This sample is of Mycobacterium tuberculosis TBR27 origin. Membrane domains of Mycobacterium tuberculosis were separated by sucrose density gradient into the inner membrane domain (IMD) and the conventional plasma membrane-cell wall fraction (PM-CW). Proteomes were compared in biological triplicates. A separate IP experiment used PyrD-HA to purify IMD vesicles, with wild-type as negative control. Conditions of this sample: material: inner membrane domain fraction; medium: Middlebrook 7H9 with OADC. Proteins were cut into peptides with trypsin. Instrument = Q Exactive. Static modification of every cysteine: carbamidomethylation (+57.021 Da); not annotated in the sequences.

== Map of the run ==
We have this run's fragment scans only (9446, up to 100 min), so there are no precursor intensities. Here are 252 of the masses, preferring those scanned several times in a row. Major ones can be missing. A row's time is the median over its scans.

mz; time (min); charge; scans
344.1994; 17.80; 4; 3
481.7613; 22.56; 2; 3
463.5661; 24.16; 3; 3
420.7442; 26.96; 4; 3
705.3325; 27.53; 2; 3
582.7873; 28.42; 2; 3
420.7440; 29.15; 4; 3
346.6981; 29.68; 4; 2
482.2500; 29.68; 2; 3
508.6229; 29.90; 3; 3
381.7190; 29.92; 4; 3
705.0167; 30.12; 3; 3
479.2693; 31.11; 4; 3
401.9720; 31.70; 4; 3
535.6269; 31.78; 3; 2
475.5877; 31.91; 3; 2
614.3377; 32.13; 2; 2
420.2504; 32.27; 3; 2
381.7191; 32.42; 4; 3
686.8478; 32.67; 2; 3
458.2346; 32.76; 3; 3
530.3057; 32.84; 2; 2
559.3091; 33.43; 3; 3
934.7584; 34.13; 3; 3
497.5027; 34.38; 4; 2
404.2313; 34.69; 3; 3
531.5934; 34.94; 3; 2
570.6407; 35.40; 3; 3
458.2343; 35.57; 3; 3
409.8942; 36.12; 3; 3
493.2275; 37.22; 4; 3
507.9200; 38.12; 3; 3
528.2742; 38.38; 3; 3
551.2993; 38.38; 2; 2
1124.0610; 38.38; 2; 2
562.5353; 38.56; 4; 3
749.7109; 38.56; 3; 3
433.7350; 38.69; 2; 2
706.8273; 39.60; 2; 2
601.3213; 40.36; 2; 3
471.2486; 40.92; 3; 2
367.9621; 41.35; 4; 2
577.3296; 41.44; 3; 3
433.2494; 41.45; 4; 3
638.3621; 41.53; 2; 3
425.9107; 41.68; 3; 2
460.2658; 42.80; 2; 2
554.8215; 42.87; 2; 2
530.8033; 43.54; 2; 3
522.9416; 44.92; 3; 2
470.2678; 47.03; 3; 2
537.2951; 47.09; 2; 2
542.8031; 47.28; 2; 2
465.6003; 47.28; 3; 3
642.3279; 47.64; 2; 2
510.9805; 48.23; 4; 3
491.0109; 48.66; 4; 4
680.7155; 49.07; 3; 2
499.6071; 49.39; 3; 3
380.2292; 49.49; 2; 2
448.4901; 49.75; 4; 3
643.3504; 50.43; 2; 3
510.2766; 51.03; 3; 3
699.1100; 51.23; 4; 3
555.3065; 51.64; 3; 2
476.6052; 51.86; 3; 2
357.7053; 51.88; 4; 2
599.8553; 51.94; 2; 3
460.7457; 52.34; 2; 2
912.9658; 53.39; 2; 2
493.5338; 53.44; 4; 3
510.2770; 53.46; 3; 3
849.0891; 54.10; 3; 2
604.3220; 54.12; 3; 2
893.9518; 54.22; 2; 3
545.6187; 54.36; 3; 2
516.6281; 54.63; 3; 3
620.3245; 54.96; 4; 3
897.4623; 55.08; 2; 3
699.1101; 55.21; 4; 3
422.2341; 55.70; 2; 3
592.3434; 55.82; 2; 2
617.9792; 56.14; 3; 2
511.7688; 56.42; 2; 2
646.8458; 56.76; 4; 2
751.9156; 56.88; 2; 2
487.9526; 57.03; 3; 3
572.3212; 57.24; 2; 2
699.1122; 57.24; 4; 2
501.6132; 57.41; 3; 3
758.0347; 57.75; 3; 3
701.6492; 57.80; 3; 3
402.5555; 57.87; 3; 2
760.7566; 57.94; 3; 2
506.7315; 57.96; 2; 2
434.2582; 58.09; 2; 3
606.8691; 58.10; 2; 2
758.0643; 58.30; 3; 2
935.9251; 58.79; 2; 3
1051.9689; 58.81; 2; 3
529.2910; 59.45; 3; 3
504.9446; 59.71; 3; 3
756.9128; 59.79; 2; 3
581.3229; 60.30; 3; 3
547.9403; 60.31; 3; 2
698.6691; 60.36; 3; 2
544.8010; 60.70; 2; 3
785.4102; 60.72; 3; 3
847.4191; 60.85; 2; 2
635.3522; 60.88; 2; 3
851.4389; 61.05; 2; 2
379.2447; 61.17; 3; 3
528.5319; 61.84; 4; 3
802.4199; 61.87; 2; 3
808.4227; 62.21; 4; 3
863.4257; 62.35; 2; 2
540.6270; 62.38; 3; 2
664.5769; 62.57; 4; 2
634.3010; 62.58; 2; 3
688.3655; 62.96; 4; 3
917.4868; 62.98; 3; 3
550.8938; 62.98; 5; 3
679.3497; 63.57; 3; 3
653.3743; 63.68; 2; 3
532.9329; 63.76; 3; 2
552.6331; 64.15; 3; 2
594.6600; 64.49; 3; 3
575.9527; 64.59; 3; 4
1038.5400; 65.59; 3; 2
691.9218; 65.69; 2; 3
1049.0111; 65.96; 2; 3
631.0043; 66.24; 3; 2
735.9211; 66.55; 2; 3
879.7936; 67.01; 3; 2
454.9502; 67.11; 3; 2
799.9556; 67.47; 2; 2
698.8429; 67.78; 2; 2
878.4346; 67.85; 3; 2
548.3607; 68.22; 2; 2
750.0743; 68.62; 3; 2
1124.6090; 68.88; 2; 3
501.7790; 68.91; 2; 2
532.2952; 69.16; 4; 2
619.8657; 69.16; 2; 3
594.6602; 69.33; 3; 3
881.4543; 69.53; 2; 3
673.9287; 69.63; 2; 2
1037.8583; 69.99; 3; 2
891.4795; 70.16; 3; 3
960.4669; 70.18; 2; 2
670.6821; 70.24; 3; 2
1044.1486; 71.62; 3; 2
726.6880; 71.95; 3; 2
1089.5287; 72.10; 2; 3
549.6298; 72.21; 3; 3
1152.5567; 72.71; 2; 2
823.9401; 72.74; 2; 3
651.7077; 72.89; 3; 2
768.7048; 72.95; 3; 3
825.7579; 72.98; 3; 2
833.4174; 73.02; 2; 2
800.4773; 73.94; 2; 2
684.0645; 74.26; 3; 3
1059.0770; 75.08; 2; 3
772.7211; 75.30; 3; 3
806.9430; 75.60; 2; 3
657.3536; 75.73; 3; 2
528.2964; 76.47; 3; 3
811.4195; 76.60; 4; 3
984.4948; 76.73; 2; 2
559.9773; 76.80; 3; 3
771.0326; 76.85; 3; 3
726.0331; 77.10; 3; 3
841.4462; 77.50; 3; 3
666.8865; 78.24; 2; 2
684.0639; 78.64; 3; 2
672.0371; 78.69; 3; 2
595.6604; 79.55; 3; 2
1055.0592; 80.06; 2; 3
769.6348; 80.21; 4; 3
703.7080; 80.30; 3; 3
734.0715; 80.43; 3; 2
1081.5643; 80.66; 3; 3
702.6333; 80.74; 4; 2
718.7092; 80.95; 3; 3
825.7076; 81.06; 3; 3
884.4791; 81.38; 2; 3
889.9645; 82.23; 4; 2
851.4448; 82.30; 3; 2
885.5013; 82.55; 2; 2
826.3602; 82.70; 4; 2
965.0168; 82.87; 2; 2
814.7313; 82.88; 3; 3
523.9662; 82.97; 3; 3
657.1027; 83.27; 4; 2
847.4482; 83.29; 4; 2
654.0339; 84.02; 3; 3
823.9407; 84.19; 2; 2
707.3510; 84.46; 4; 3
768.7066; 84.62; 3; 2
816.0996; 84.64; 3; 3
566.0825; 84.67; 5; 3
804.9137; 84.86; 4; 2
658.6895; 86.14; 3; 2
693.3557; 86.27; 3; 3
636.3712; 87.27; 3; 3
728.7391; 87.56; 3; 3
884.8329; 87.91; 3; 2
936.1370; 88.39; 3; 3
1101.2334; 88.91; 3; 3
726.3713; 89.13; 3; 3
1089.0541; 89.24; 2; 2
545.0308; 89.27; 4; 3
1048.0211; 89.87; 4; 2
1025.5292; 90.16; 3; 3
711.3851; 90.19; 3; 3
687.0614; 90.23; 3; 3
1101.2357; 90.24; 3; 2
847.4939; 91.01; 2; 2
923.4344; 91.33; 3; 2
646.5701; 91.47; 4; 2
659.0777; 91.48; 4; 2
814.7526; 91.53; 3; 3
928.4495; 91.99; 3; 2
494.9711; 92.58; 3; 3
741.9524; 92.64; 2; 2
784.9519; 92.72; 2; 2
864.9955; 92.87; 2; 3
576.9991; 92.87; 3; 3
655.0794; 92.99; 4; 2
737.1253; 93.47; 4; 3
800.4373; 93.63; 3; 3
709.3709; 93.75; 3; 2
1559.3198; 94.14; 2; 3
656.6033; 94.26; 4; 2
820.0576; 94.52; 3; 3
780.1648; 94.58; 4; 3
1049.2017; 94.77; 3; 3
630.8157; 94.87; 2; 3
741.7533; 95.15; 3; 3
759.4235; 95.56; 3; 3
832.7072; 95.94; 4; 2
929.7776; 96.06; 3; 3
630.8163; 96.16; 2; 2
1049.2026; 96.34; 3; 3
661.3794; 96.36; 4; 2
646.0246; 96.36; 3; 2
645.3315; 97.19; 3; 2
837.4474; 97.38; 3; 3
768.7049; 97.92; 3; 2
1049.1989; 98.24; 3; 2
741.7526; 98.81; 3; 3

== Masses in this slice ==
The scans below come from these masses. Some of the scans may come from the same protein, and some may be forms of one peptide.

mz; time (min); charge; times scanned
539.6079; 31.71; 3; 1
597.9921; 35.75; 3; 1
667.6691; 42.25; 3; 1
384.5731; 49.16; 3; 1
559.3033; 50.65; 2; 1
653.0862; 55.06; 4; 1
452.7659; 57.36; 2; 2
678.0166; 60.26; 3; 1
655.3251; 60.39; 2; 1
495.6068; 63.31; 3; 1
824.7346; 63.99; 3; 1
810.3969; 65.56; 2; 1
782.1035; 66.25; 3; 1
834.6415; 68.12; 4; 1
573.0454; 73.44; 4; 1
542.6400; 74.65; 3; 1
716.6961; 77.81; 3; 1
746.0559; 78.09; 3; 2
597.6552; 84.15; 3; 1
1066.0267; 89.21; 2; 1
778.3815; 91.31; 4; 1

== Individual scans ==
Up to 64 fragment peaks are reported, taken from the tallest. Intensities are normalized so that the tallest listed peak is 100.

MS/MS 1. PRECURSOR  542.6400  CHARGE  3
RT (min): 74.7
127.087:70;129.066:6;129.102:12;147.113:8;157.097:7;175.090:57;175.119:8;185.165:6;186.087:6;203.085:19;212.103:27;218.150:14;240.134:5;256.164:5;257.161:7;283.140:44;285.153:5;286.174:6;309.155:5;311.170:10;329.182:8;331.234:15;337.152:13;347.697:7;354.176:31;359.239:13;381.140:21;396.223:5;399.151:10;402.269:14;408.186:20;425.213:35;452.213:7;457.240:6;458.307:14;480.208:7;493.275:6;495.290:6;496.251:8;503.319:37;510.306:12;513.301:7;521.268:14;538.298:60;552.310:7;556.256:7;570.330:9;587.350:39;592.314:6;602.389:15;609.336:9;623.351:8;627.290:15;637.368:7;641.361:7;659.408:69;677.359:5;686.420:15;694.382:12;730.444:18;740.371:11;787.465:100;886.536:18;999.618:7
Plausible peptides:
  AMPNAAALVGAGVTALAK, 99%
From: Pyrroline-5-carboxylate reductase (proC, P9WHU7)
Ion assignments: 147.11: y1 +K; 218.15: y2 +A; 331.23: y3 +L; 402.27: y4 +A; 503.32: y5 +T; 602.39: y6 +V; 659.41: y7 +G; 730.44: y8 +A; 787.47: y9 +G; 886.54: y10 +V; 999.62: y11 +L; 203.09: b2 +AM; 556.26: b6; 627.29: b7 +A; 740.37: b8 +L; 129.10: y1-H2O; 175.09: a2; 186.09: GAG internal; 256.16: AAL internal; 283.14: PNA internal; 285.15: VGAG internal; 286.17: TAL internal; 329.18: AGVT internal; 354.18: PNAA internal; 425.21: PNAAA internal; 538.30: PNAAAL internal

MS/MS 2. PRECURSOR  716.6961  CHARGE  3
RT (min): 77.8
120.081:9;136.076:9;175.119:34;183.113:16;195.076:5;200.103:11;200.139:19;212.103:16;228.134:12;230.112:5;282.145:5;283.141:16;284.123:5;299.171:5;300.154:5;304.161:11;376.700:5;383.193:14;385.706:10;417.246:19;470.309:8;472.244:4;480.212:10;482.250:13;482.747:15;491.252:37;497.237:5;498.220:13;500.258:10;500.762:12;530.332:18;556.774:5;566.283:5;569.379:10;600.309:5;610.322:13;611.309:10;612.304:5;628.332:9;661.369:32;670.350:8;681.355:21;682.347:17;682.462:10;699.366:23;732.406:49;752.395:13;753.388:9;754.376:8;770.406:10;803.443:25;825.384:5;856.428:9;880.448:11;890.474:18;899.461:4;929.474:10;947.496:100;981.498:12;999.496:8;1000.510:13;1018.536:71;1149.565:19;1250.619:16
Plausible peptides:
  QVATDLAAQTMAGSAAMLLER, 99%
From: Pyrroline-5-carboxylate reductase (proC, P9WHU7)
Ion assignments: 175.12: y1 +R; 304.16: y2 +E; 417.25: y3 +L; 530.33: y4 +L; 661.37: y5 +M; 732.41: y6 +A; 803.44: y7 +A; 890.47: y8 +S; 947.50: y9 +G; 1018.54: y10 +A; 1149.57: y11 +M; 1250.62: y12 +T; 228.13: b2 +QV; 299.17: b3 +A; 628.33: b6 +TDL; 699.37: b7 +A; 770.41: b8 +A; 500.76: y10-H2O++; 566.28: y11-H2O++; 282.15: b3-NH3; 383.19: b4-NH3; 497.24: b5-H2O; 498.22: b5-NH3; 610.32: b6-H2O; 681.36: b7-H2O; 752.40: b8-H2O; 880.45: b9-H2O; 981.50: b10-H2O; 200.14: a2; 200.10: AQ internal; 212.10: QT-H2O internal; 230.11: QT internal; 300.15: DLA internal; 682.35: b7-H2O isotope; 753.39: b8-H2O isotope

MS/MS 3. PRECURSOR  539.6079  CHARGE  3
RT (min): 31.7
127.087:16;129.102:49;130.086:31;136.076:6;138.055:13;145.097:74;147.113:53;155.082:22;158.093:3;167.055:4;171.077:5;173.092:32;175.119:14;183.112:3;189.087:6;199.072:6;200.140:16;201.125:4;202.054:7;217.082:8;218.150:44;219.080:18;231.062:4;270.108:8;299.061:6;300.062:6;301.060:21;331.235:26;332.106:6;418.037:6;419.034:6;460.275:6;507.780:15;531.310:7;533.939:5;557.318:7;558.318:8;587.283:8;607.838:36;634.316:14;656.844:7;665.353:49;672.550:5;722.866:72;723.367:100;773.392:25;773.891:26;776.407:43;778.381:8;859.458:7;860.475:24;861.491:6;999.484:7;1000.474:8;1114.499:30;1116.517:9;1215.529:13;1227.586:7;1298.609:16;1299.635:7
Plausible peptides:
  ATDDTVRPTEAELAK, 99%
From: Uncharacterized protein Rv2913c (Rv2913c, P9WJH9)
Ion assignments: 147.11: y1 +K; 218.15: y2 +A; 331.24: y3 +L; 460.28: y4 +E; 531.31: y5 +A; 507.78: y9++; 557.32: y10++ +V; 607.84: y11++ +T; 665.35: y12++ +D; 722.87: y13++ +D; 773.39: y14++ +T; 173.09: b2 +AT; 129.10: y1-H2O; 130.09: y1-NH3; 200.14: y2-H2O; 201.13: y2-NH3; 656.84: y12-NH3++; 155.08: b2-H2O; 270.11: b3-H2O; 145.10: a2; 533.94: precursor-NH3+++; 189.09: TD-CO internal; 199.07: TD-H2O internal; 217.08: TD internal; 231.06: DD internal; 332.11: TDD internal; 723.37: y13++ isotope; 773.89: y14++ isotope

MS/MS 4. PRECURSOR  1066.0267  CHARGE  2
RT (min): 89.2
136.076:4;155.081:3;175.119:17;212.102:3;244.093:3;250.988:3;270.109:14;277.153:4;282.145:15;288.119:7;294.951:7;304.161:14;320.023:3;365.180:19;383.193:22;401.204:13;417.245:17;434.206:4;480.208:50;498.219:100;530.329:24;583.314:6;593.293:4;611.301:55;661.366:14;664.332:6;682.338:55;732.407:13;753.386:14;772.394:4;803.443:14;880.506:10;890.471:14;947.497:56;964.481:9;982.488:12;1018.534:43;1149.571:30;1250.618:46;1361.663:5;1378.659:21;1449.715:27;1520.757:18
Relative to scan 2, the neutral mass is about 17.03 Da lighter. Shared peaks include that scan's y5, y6, y7, y8, y9, y10, y11 and y12. Moved by the same mass: that scan's b3 to 282.15, b6 to 611.30, b7 to 682.34, b8 to 753.39.
Plausible peptides:
  [Gln->pyro-Glu]-QVATDLAAQTMAGSAAMLLER, 99%
From: Pyrroline-5-carboxylate reductase (proC, P9WHU7)
Ion assignments: 175.12: y1 +R; 304.16: y2 +E; 417.25: y3 +L; 530.33: y4 +L; 661.37: y5 +M; 732.41: y6 +A; 803.44: y7 +A; 890.47: y8 +S; 947.50: y9 +G; 1018.53: y10 +A; 1149.57: y11 +M; 1250.62: y12 +T; 1449.72: y14 +AQ; 1520.76: y15 +A; 282.15: b3 +[Gln->pyro-Glu]-QVA; 383.19: b4 +T; 498.22: b5 +D; 611.30: b6 +L; 682.34: b7 +A; 753.39: b8 +A; 982.49: b10 +QT; 1361.66: y13-NH3; 365.18: b4-H2O; 480.21: b5-H2O; 593.29: b6-H2O; 664.33: b7-H2O; 964.48: b10-H2O; 583.31: a6; 270.11: ATD-H2O internal; 288.12: ATD internal; 401.20: ATDL internal

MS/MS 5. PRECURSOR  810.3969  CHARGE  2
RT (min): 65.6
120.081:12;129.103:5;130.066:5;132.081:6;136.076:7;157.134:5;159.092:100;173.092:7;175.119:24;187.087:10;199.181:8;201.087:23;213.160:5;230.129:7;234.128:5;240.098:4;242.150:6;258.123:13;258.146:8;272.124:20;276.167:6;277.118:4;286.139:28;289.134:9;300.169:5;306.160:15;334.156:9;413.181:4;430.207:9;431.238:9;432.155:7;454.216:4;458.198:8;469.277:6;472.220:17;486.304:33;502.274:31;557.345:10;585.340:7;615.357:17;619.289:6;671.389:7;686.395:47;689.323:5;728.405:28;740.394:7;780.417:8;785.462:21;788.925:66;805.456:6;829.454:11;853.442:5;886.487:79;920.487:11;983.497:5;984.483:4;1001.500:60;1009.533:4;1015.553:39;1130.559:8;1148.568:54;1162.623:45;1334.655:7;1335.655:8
Plausible peptides:
  DGLWFDGTGNAPLTR, 99%
From: Uncharacterized protein Rv2913c (Rv2913c, P9WJH9)
Ion assignments: 175.12: y1 +R; 276.17: y2 +T; 486.30: y4 +PL; 557.35: y5 +A; 671.39: y6 +N; 728.41: y7 +G; 829.45: y8 +T; 1001.50: y10 +DG; 1148.57: y11 +F; 1334.66: y12 +W; 286.14: b3 +DGL; 472.22: b4 +W; 619.29: b5 +F; 469.28: y4-NH3; 983.50: y10-H2O; 984.48: y10-NH3; 1130.56: y11-H2O; 454.22: b4-H2O; 258.15: a3; 300.17: LW internal; 306.16: WF-CO internal; 334.16: WF internal; 120.08: imm F; 159.09: imm W; 1335.66: y12 isotope

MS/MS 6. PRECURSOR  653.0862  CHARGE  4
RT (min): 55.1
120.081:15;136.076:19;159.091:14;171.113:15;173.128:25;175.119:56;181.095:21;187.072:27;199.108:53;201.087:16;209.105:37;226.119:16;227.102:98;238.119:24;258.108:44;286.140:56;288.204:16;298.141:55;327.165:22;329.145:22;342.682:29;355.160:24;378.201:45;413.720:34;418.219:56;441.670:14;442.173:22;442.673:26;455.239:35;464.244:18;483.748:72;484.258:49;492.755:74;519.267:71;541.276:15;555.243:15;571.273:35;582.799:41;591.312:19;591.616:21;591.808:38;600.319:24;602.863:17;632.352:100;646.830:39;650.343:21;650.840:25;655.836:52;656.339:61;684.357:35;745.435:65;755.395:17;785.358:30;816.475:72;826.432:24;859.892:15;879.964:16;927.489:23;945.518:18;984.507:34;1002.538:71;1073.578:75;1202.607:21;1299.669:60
Plausible peptides:
  HAAGPHIAATGPTQPEAGEAILTGWR, 99%
From: NADH-quinone oxidoreductase subunit G (nuoG, P9WIV9)
Ion assignments: 175.12: y1 +R; 418.22: y3 +GW; 519.27: y4 +T; 632.35: y5 +L; 745.44: y6 +I; 816.48: y7 +A; 945.52: y8 +E; 1002.54: y9 +G; 1073.58: y10 +A; 1202.61: y11 +E; 1299.67: y12 +P; 650.34: y12++; 209.11: b2 +HA; 571.27: b6; 286.14: b6++; 684.36: b7 +I; 342.68: b7++; 755.40: b8 +A; 378.20: b8++; 826.43: b9 +A; 413.72: b9++; 927.49: b10 +T; 464.24: b10++; 984.51: b11 +G; 492.76: b11++; 541.28: b12++ +P; 591.81: b13++ +T; 655.84: b14++ +Q; 455.24: b10-H2O++; 483.75: b11-H2O++; 582.80: b13-H2O++; 646.83: b14-H2O++; 171.11: PT-CO internal; 181.10: PT-H2O internal; 187.07: GE internal; 199.11: PT internal; 201.09: EA internal; 226.12: QP internal; 227.10: PE internal; 258.11: EAG internal; 298.14: PEA internal; 327.17: PTQ internal; 329.15: AGEA internal; 355.16: QPE internal; 555.24: PEAGEA internal; 159.09: imm W; 484.26: b11-H2O++ isotope; 650.84: y12++ isotope; 656.34: b14++ isotope

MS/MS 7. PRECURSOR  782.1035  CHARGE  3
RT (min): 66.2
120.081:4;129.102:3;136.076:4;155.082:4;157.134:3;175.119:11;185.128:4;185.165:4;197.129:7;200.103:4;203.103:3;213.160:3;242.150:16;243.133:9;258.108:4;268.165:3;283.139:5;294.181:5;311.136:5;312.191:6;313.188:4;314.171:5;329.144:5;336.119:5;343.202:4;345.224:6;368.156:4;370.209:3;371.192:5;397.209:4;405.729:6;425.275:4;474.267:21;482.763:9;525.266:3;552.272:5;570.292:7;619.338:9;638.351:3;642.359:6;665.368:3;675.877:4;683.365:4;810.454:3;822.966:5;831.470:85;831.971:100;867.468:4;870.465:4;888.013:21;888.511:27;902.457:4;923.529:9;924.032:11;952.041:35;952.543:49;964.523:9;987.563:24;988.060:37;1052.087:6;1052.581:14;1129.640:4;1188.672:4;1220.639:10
Plausible peptides:
  GALEAGALPTLLPGGRPLADEVAR, 99%
From: NADH-quinone oxidoreductase subunit G (nuoG, P9WIV9)
Ion assignments: 175.12: y1 +R; 345.22: y3 +VA; 474.27: y4 +E; 870.47: y8; 619.34: y12++; 675.88: y13++ +L; 831.47: y16++ +PTL; 888.01: y17++ +L; 923.53: y18++ +A; 952.04: y19++ +G; 987.56: y20++ +A; 1052.09: y21++ +E; 242.15: b3 +GAL; 371.19: b4 +E; 570.29: b7 +AGA; 683.37: b8 +L; 1220.64: y12-NH3; 552.27: b7-H2O; 343.20: a4; 155.08: PG internal; 157.13: AL-CO internal; 185.13: AL internal; 200.10: AGA internal; 243.13: LE internal; 258.11: EAG internal; 268.17: LPG internal; 294.18: LPT-H2O internal; 312.19: LPT internal; 313.19: AGAL internal; 314.17: ALE internal; 329.14: EAGA internal; 397.21: PLAD internal; 425.28: LPTL internal; 831.97: y16++ isotope; 888.51: y17++ isotope; 924.03: y18++ isotope; 952.54: y19++ isotope; 988.06: y20++ isotope; 1052.58: y21++ isotope

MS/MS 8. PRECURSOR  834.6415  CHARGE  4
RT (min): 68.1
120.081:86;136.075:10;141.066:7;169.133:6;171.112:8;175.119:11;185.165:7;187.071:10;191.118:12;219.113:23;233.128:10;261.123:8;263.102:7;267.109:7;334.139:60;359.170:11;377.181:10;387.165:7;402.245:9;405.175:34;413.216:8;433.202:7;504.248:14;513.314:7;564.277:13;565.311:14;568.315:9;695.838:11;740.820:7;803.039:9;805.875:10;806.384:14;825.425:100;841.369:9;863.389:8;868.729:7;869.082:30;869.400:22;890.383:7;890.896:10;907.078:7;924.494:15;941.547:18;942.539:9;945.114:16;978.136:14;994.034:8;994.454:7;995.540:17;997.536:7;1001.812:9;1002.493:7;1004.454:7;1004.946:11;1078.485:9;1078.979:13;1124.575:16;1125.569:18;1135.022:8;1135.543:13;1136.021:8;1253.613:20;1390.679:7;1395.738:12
Plausible peptides:
  ADFAVIDPTHLDESVDGYHEEAVPYYGGLR, 99%
From: Uncharacterized protein Rv2913c (Rv2913c, P9WJH9)
Ion assignments: 175.12: y1 +R; 402.25: y4 +GGL; 565.31: y5 +Y; 825.43: y7 +PY; 413.22: y7++; 924.49: y8 +V; 995.54: y9 +A; 1124.58: y10 +E; 1253.61: y11 +E; 1390.68: y12 +H; 695.84: y12++; 1078.49: y19++; 1135.02: y20++ +L; 868.73: y23+++ +PTH; 907.08: y24+++ +D; 187.07: b2 +AD; 334.14: b3 +F; 405.18: b4 +A; 504.25: b5 +V; 863.39: b16++; 387.17: b4-H2O; 377.18: a4; 171.11: AV internal; 191.12: FA-CO internal; 219.11: FA internal; 233.13: PY-CO internal; 261.12: PY internal; 263.10: DF internal; 267.11: HE internal; 433.20: DFAV internal; 564.28: PTHLD internal; 120.08: imm F; 136.08: imm Y; 1078.98: y19++ isotope; 1125.57: y10 isotope

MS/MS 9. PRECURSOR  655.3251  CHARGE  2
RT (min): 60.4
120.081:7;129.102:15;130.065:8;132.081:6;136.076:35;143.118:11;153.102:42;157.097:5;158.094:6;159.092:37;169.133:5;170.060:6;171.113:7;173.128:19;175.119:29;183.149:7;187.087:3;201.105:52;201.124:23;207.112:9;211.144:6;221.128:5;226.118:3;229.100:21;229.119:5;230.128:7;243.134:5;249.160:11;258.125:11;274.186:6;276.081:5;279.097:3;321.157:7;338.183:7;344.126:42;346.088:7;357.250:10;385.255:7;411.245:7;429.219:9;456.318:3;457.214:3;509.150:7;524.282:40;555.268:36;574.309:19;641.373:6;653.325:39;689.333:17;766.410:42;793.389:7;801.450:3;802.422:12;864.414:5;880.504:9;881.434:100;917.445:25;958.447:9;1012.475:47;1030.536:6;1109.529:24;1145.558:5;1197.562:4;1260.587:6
Plausible peptides:
  LSPMDLESVYR, 99%
From: GDP-polyphosphate phosphotransferase (ppk2, O05877)
Ion assignments: 175.12: y1 +R; 338.18: y2 +Y; 524.28: y4 +SV; 653.33: y5 +E; 766.41: y6 +L; 881.43: y7 +D; 1012.48: y8 +M; 1109.53: y9 +P; 555.27: y9++; 201.12: b2 +LS; 429.22: b4 +PM; 158.09: y1-NH3; 321.16: y2-NH3; 864.41: y7-NH3; 173.13: a2; 201.11: PM-CO internal; 229.10: PM internal; 229.12: DL internal; 243.13: LE internal; 344.13: PMD internal; 457.21: PMDL internal; 136.08: imm Y

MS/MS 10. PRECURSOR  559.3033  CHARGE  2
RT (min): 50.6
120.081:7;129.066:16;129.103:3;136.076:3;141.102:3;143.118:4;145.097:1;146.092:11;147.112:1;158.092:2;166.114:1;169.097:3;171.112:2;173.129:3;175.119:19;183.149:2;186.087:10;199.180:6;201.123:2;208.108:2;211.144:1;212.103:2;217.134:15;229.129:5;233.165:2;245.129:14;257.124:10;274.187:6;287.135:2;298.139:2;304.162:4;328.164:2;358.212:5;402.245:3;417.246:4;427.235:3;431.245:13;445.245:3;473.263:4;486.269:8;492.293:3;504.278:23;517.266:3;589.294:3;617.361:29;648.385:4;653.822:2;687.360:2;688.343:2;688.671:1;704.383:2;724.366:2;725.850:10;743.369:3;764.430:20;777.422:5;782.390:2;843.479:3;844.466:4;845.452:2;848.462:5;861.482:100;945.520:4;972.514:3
Plausible peptides:
  AGQPFLSIER, 99%
From: Uncharacterized protein Rv2913c (Rv2913c, P9WJH9)
Ion assignments: 175.12: y1 +R; 304.16: y2 +E; 417.25: y3 +I; 504.28: y4 +S; 617.36: y5 +L; 764.43: y6 +F; 861.48: y7 +P; 431.25: y7++; 129.07: b2 +AG; 257.12: b3 +Q; 158.09: y1-NH3; 287.14: y2-NH3; 486.27: y4-H2O; 843.48: y7-H2O; 972.51: y8-NH3; 229.13: a3; 173.13: LS-CO internal; 186.09: GQ internal; 201.12: LS internal; 217.13: PF-CO internal; 245.13: PF internal; 358.21: PFL internal; 445.25: PFLS internal; 120.08: imm F

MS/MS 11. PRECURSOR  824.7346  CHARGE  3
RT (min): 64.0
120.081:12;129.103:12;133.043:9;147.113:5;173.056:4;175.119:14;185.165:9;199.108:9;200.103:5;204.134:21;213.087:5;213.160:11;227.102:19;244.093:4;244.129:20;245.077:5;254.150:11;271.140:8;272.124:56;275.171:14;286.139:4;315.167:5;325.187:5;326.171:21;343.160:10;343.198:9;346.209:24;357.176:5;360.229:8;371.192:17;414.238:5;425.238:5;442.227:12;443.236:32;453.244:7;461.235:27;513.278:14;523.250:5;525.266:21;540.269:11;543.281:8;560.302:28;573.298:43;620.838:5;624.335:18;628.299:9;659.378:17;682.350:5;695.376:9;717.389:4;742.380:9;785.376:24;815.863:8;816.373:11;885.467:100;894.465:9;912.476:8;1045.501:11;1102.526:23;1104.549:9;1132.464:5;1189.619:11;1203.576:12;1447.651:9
Plausible peptides:
  DGVVATVAAGALDETGCPEVVDAAGK, 99%
From: Uncharacterized protein Rv2913c (Rv2913c, P9WJH9)
Ion assignments: 147.11: y1 +K; 204.13: y2 +G; 275.17: y3 +A; 346.21: y4 +A; 461.24: y5 +D; 560.30: y6 +V; 659.38: y7 +V; 885.47: y9 +PE; 443.24: y9++; 1045.50: y10 +C; 523.25: y10++; 1102.53: y11 +G; 1203.58: y12 +T; 1447.65: y14 +DE; 816.37: y16++ +AL; 173.06: b2 +DG; 272.12: b3 +V; 371.19: b4 +V; 442.23: b5 +A; 543.28: b6 +T; 912.48: b11; 129.10: y1-H2O; 525.27: b6-H2O; 624.34: b7-H2O; 695.38: b8-H2O; 894.47: b11-H2O; 244.13: a3; 343.20: a4; 414.24: a5; 199.11: PE-CO internal; 200.10: AAG internal; 227.10: PE internal; 245.08: DE internal; 271.14: AAGA internal; 286.14: VDA internal; 326.17: PEV internal; 357.18: GALD internal; 425.24: PEVV internal; 540.27: PEVVD internal; 133.04: imm C(cam)

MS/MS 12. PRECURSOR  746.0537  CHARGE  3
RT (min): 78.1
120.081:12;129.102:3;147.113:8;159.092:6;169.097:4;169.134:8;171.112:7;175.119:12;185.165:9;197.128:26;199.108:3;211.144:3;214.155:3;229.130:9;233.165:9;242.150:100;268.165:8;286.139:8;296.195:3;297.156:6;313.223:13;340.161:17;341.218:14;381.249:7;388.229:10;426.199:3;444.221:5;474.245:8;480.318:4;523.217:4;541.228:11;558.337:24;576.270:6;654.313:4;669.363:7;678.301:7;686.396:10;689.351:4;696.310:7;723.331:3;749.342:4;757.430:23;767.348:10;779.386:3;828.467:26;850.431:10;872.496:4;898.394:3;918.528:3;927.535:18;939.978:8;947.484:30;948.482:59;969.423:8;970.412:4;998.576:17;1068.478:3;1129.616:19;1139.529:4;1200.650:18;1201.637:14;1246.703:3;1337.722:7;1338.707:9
Plausible peptides:
  GALVPTSWSHAMAVAAQGLAAAR, 90%
From: NADH-quinone oxidoreductase subunit G (nuoG, P9WIV9)
Ion assignments: 175.12: y1 +R; 388.23: y4 +AAA; 558.34: y6 +GL; 686.40: y7 +Q; 757.43: y8 +A; 828.47: y9 +A; 927.54: y10 +V; 998.58: y11 +A; 1129.62: y12 +M; 1200.65: y13 +A; 1337.72: y14 +H; 669.36: y14++; 948.48: y19++; 242.15: b3 +GAL; 341.22: b4 +V; 229.13: y2-NH3; 939.98: y19-NH3++; 214.16: a3; 313.22: a4; 169.13: VP-CO internal; 171.11: AV internal; 197.13: VP internal; 199.11: PT internal; 286.14: PTS internal; 381.25: ALVP internal; 696.31: PTSWSH internal; 159.09: imm W; 1201.64: y13 isotope; 1338.71: y14 isotope

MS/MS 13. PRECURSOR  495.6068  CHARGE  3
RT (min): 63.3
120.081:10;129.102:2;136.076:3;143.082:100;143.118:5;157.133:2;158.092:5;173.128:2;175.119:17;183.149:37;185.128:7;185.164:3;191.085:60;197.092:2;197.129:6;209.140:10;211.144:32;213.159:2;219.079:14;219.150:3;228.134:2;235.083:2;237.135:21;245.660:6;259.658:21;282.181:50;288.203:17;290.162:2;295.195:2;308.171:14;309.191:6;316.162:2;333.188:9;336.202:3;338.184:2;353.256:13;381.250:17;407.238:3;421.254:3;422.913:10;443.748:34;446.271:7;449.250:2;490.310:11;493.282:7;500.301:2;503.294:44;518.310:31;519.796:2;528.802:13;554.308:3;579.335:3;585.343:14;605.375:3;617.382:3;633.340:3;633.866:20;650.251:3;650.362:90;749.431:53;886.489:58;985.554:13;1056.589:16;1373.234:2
Plausible peptides:
  SMPLAVHVFGLGTR, 99%
From: Uncharacterized protein Rv2913c (Rv2913c, P9WJH9)
Ion assignments: 175.12: y1 +R; 333.19: y3 +GT; 446.27: y4 +L; 503.29: y5 +G; 650.36: y6 +F; 749.43: y7 +V; 886.49: y8 +H; 443.75: y8++; 985.55: y9 +V; 493.28: y9++; 1056.59: y10 +A; 528.80: y10++; 585.34: y11++ +L; 633.87: y12++ +P; 422.91: y12+++; 219.08: b2 +SM; 158.09: y1-NH3; 316.16: y3-NH3; 633.34: y6-NH3; 519.80: y10-H2O++; 191.09: a2; 157.13: LA-CO internal; 183.15: PL-CO internal; 185.13: LA internal; 209.14: VH-CO internal; 211.14: PL internal; 228.13: GLG internal; 237.14: VH internal; 282.18: PLA internal; 308.17: AVH internal; 336.20: VHV internal; 381.25: PLAV internal; 407.24: AVHV internal; 421.25: LAVH internal; 518.31: PLAVH internal; 617.38: PLAVHV internal; 120.08: imm F

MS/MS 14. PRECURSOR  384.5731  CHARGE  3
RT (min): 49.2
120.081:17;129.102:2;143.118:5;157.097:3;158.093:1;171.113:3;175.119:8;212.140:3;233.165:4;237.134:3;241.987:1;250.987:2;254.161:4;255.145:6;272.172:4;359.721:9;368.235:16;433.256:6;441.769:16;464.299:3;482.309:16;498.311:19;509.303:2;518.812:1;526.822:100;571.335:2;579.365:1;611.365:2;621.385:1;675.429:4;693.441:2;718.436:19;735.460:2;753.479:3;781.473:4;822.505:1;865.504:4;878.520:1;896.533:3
Plausible peptides:
  VGLFPRPLPR, 99%
From: Ribonuclease VapC37 (vapC37, O53501)
Ion assignments: 175.12: y1 +R; 272.17: y2 +P; 482.31: y4 +PL; 735.46: y6 +PR; 368.24: y6++; 441.77: y7++ +F; 498.31: y8++ +L; 526.82: y9++ +G; 157.10: b2 +VG; 158.09: y1-NH3; 254.16: y2-H2O; 255.15: y2-NH3; 464.30: y4-H2O; 621.39: y5-NH3; 718.44: y6-NH3; 359.72: y6-NH3++; 865.50: y7-NH3; 433.26: y7-NH3++; 129.10: a2; 143.12: GL-CO internal; 171.11: GL internal; 120.08: imm F

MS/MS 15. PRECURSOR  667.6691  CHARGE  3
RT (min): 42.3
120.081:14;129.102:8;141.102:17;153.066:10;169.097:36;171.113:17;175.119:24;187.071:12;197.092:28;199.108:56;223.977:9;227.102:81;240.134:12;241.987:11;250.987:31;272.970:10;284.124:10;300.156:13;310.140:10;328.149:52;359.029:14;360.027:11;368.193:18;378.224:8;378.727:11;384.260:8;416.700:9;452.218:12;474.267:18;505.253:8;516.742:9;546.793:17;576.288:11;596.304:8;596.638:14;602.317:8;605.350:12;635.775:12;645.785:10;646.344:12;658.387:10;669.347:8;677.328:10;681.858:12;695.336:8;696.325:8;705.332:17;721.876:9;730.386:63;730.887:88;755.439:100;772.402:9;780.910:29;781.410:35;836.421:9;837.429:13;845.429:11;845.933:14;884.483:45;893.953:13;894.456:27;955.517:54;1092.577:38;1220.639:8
Plausible peptides:
  [Acetyl]-TAPETPAAQHAEPAIAVER, 90%
From: Uncharacterized protein Rv1342c (Rv1342c, P9WM19)
Ion assignments: 175.12: y1 +R; 474.27: y4 +AVE; 658.39: y6 +AI; 755.44: y7 +P; 378.22: y7++; 884.48: y8 +E; 955.52: y9 +A; 1092.58: y10 +H; 546.79: y10++; 1220.64: y11 +Q; 646.34: y12++ +A; 681.86: y13++ +A; 730.39: y14++ +P; 780.91: y15++ +T; 845.43: y16++ +E; 893.95: y17++ +P; 596.30: y17+++; 721.88: y14-NH3++; 772.40: y15-NH3++; 836.42: y16-H2O++; 197.09: b2-H2O; 240.13: PAA internal; 300.16: AVE internal; 310.14: PET-H2O internal; 328.15: PET internal; 368.19: PAAQ internal; 505.25: PAAQH internal; 576.29: PAAQHA internal; 596.64: y17+++ isotope; 730.89: y14++ isotope; 781.41: y15++ isotope; 845.93: y16++ isotope; 894.46: y17++ isotope

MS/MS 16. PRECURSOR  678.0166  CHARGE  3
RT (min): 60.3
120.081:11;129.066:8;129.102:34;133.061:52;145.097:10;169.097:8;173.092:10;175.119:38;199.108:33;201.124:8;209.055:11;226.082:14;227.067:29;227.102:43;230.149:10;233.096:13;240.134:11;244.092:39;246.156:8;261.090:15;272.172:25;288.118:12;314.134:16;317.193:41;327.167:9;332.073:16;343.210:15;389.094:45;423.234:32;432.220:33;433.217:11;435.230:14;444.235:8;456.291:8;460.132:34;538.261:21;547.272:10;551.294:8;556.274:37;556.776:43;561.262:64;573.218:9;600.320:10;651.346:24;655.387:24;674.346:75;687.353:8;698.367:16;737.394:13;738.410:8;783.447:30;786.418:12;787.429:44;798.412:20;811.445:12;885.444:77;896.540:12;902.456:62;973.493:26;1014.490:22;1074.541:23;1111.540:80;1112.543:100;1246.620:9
Plausible peptides:
  MTKPAASVTATADLLEDAAR, 99%
From: Uncharacterized glycosyltransferase Rv1524 (Rv1524, P9WN07)
Ion assignments: 175.12: y1 +R; 246.16: y2 +A; 317.19: y3 +A; 432.22: y4 +D; 561.26: y5 +E; 674.35: y6 +L; 787.43: y7 +L; 902.46: y8 +D; 973.49: y9 +A; 1074.54: y10 +T; 1246.62: y12 +TA; 233.10: b2 +MT; 600.32: b6; 687.35: b7 +S; 786.42: b8 +V; 444.24: b9++ +T; 435.23: b9-H2O++; 145.10: TA-CO internal; 169.10: PA internal; 173.09: TA internal; 201.12: VT internal; 230.15: TK internal; 240.13: PAA internal; 288.12: TAD internal; 327.17: PAAS internal; 433.22: y4 isotope

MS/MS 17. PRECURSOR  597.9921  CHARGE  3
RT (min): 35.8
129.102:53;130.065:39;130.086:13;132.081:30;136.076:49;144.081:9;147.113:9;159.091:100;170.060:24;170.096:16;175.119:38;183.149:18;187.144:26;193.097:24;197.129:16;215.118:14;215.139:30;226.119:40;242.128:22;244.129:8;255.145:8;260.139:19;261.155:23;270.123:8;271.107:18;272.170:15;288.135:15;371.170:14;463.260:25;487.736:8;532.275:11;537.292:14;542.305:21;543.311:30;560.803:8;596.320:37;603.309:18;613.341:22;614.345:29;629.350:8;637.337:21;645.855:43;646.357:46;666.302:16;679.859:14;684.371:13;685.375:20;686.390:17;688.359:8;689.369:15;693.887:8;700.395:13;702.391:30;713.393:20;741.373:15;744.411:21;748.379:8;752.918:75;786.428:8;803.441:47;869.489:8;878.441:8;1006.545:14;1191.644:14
Plausible peptides:
  WTTIVANHRPNQLNK, 99%
From: Uncharacterized protein Rv2913c (Rv2913c, P9WJH9)
Ion assignments: 147.11: y1 +K; 261.16: y2 +N; 713.39: y6; 869.49: y7 +R; 1006.55: y8 +H; 560.80: y9++ +N; 1191.64: y10 +A; 596.32: y10++; 702.39: y12++ +IV; 752.92: y13++ +T; 803.44: y14++ +T; 288.14: b2 +WT; 786.43: b7; 129.10: y1-H2O; 130.09: y1-NH3; 244.13: y2-NH3; 693.89: y12-NH3++; 744.41: y13-NH3++; 270.12: b2-H2O; 371.17: b3-H2O; 637.34: b11-NH3++; 260.14: a2; 159.09: imm W

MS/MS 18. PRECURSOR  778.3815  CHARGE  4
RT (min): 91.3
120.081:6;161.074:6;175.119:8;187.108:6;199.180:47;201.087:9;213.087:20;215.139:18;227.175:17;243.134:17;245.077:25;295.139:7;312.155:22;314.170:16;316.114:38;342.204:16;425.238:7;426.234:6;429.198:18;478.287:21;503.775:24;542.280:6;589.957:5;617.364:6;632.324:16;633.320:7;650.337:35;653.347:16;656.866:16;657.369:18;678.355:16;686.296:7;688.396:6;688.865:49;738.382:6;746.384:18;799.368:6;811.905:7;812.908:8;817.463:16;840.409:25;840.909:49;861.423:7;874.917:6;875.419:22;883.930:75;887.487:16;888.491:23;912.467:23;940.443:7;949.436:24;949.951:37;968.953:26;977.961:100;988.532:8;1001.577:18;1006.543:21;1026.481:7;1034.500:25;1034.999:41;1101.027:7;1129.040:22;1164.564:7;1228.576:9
Plausible peptides:
  LLDEALEAGMLGMSGMDAAIDKLDGDRFR, 99%
From: Uncharacterized protein Rv2913c (Rv2913c, P9WJH9)
Ion assignments: 175.12: y1 +R; 478.29: y3 +RF; 650.34: y5 +GD; 1006.54: y8 +KLD; 503.78: y8++; 653.35: y11++ +AID; 688.87: y12++ +A; 746.38: y13++ +D; 811.91: y14++ +M; 840.41: y15++ +G; 883.93: y16++ +S; 949.44: y17++ +M; 977.96: y18++ +G; 1034.50: y19++ +L; 1228.58: y23++; 227.18: b2 +LL; 342.20: b3 +D; 542.28: b5 +EA; 912.47: b9; 632.32: y5-H2O; 861.42: y7-NH3; 988.53: y8-H2O; 874.92: y16-H2O++; 875.42: y16-NH3++; 940.44: y17-H2O++; 968.95: y18-H2O++; 1164.56: b23-H2O++; 199.18: a2; 201.09: EA internal; 215.14: LE-CO internal; 243.13: LE internal; 245.08: DE internal; 314.17: EAL internal; 316.11: DEA internal; 429.20: LDEA internal; 120.08: imm F; 633.32: y5-H2O isotope; 840.91: y15++ isotope; 949.95: y17++ isotope; 1035.00: y19++ isotope

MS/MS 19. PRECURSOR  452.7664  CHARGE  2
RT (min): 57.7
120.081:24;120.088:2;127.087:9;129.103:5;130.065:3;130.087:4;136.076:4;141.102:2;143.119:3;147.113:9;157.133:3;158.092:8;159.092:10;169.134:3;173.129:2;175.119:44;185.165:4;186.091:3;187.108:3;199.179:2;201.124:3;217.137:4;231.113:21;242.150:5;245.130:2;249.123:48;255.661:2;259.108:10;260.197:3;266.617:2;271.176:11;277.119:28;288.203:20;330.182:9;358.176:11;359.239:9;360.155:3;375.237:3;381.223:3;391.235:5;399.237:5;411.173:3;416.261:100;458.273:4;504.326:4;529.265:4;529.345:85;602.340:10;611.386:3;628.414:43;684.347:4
Plausible peptides:
  EFVLGALR, 99%
From: Uncharacterized protein Rv2913c (Rv2913c, P9WJH9)
Ion assignments: 175.12: y1 +R; 288.20: y2 +L; 359.24: y3 +A; 416.26: y4 +G; 529.35: y5 +L; 628.41: y6 +V; 277.12: b2 +EF; 158.09: y1-NH3; 271.18: y2-NH3; 399.24: y4-NH3; 611.39: y6-NH3; 259.11: b2-H2O; 358.18: b3-H2O; 249.12: a2; 242.15: LGA internal; 120.08: imm F

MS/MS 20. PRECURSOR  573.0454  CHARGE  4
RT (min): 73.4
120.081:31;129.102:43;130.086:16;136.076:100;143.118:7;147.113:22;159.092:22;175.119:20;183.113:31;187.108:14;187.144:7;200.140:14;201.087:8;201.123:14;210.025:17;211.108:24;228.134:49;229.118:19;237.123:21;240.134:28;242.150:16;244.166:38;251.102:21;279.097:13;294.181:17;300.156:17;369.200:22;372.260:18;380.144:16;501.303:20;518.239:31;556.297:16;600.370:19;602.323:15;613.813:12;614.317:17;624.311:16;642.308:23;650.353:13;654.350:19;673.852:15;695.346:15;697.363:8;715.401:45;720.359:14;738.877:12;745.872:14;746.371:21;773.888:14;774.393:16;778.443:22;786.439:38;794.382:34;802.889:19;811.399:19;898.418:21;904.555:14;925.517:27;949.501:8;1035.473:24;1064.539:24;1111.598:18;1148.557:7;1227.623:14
Plausible peptides:
  LNMMAHLLSTIDYADVEKPK, 99%
From: GDP-polyphosphate phosphotransferase (ppk2, O05877)
Ion assignments: 147.11: y1 +K; 244.17: y2 +P; 372.26: y3 +K; 501.30: y4 +E; 600.37: y5 +V; 715.40: y6 +D; 786.44: y7 +A; 949.50: y8 +Y; 1064.54: y9 +D; 228.13: b2 +LN; 811.40: b7; 129.10: y1-H2O; 130.09: y1-NH3; 242.15: y4-H2O++; 211.11: b2-NH3; 794.38: b7-NH3; 200.14: a2; 136.08: imm Y

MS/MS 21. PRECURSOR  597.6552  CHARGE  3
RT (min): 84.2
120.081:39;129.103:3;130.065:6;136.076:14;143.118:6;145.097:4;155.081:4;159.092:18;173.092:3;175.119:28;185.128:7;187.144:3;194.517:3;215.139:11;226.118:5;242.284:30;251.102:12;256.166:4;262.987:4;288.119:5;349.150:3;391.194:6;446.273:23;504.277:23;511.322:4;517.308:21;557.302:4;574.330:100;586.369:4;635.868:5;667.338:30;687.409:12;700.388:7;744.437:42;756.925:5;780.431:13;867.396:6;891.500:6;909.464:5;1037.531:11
Plausible peptides:
  LTGELAEWFGIGAGTLR, 99%
From: Uncharacterized protein Rv2913c (Rv2913c, P9WJH9)
Ion assignments: 175.12: y1 +R; 446.27: y4 +GTL; 517.31: y5 +A; 574.33: y6 +G; 687.41: y7 +I; 744.44: y8 +G; 891.50: y9 +F; 215.14: b2 +LT; 557.30: y6-NH3; 187.14: a2; 185.13: LA internal; 288.12: TGE internal; 120.08: imm F; 159.09: imm W

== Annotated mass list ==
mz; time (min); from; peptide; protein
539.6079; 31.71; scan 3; ATDDTVRPTEAELAK; Rv2913c
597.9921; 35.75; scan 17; WTTIVANHRPNQLNK; Rv2913c
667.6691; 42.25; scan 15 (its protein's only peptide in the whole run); [Acetyl]-TAPETPAAQHAEPAIAVER; Rv1342c (rests on one peptide)
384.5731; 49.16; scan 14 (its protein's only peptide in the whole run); VGLFPRPLPR; vapC37 (rests on one peptide)
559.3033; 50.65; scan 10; AGQPFLSIER; Rv2913c
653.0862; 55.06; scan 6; HAAGPHIAATGPTQPEAGEAILTGWR; nuoG
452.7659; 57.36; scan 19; EFVLGALR; Rv2913c
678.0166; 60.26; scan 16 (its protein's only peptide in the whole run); MTKPAASVTATADLLEDAAR; Rv1524 (rests on one peptide)
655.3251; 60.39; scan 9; LSPMDLESVYR; ppk2
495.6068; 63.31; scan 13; SMPLAVHVFGLGTR; Rv2913c
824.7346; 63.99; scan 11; DGVVATVAAGALDETGCPEVVDAAGK; Rv2913c
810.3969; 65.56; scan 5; DGLWFDGTGNAPLTR; Rv2913c
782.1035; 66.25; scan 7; GALEAGALPTLLPGGRPLADEVAR; nuoG
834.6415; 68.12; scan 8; ADFAVIDPTHLDESVDGYHEEAVPYYGGLR; Rv2913c
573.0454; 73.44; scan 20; LNMMAHLLSTIDYADVEKPK; ppk2
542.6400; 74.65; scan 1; AMPNAAALVGAGVTALAK; proC
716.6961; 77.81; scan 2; QVATDLAAQTMAGSAAMLLER; proC
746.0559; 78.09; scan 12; GALVPTSWSHAMAVAAQGLAAAR; nuoG
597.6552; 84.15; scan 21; LTGELAEWFGIGAGTLR; Rv2913c
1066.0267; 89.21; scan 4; [Gln->pyro-Glu]-QVATDLAAQTMAGSAAMLLER; proC
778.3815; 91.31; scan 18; LLDEALEAGMLGMSGMDAAIDKLDGDRFR; Rv2913c

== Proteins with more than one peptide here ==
- Scans 1, 2 and 4: 2 peptides of Pyrroline-5-carboxylate reductase (proC, P9WHU7). These scans cover residues 125-142 and 205-225 of its 295 residues.
- Scans 3, 5, 8, 10, 11, 13, 17, 18, 19 and 21: 10 peptides of Uncharacterized protein Rv2913c (Rv2913c, P9WJH9). These scans cover residues 22-36, 42-67, 131-138, 181-195, 199-227, 296-309, 436-450, 490-499, 504-520 and 525-554 of its 611 residues.
- Scans 6, 7 and 12: 3 peptides of NADH-quinone oxidoreductase subunit G (nuoG, P9WIV9). These scans cover residues 304-326, 511-534 and 687-712 of its 806 residues.
- Scans 9 and 20: 2 peptides of GDP-polyphosphate phosphotransferase (ppk2, O05877). These scans cover residues 197-207 and 242-261 of its 295 residues.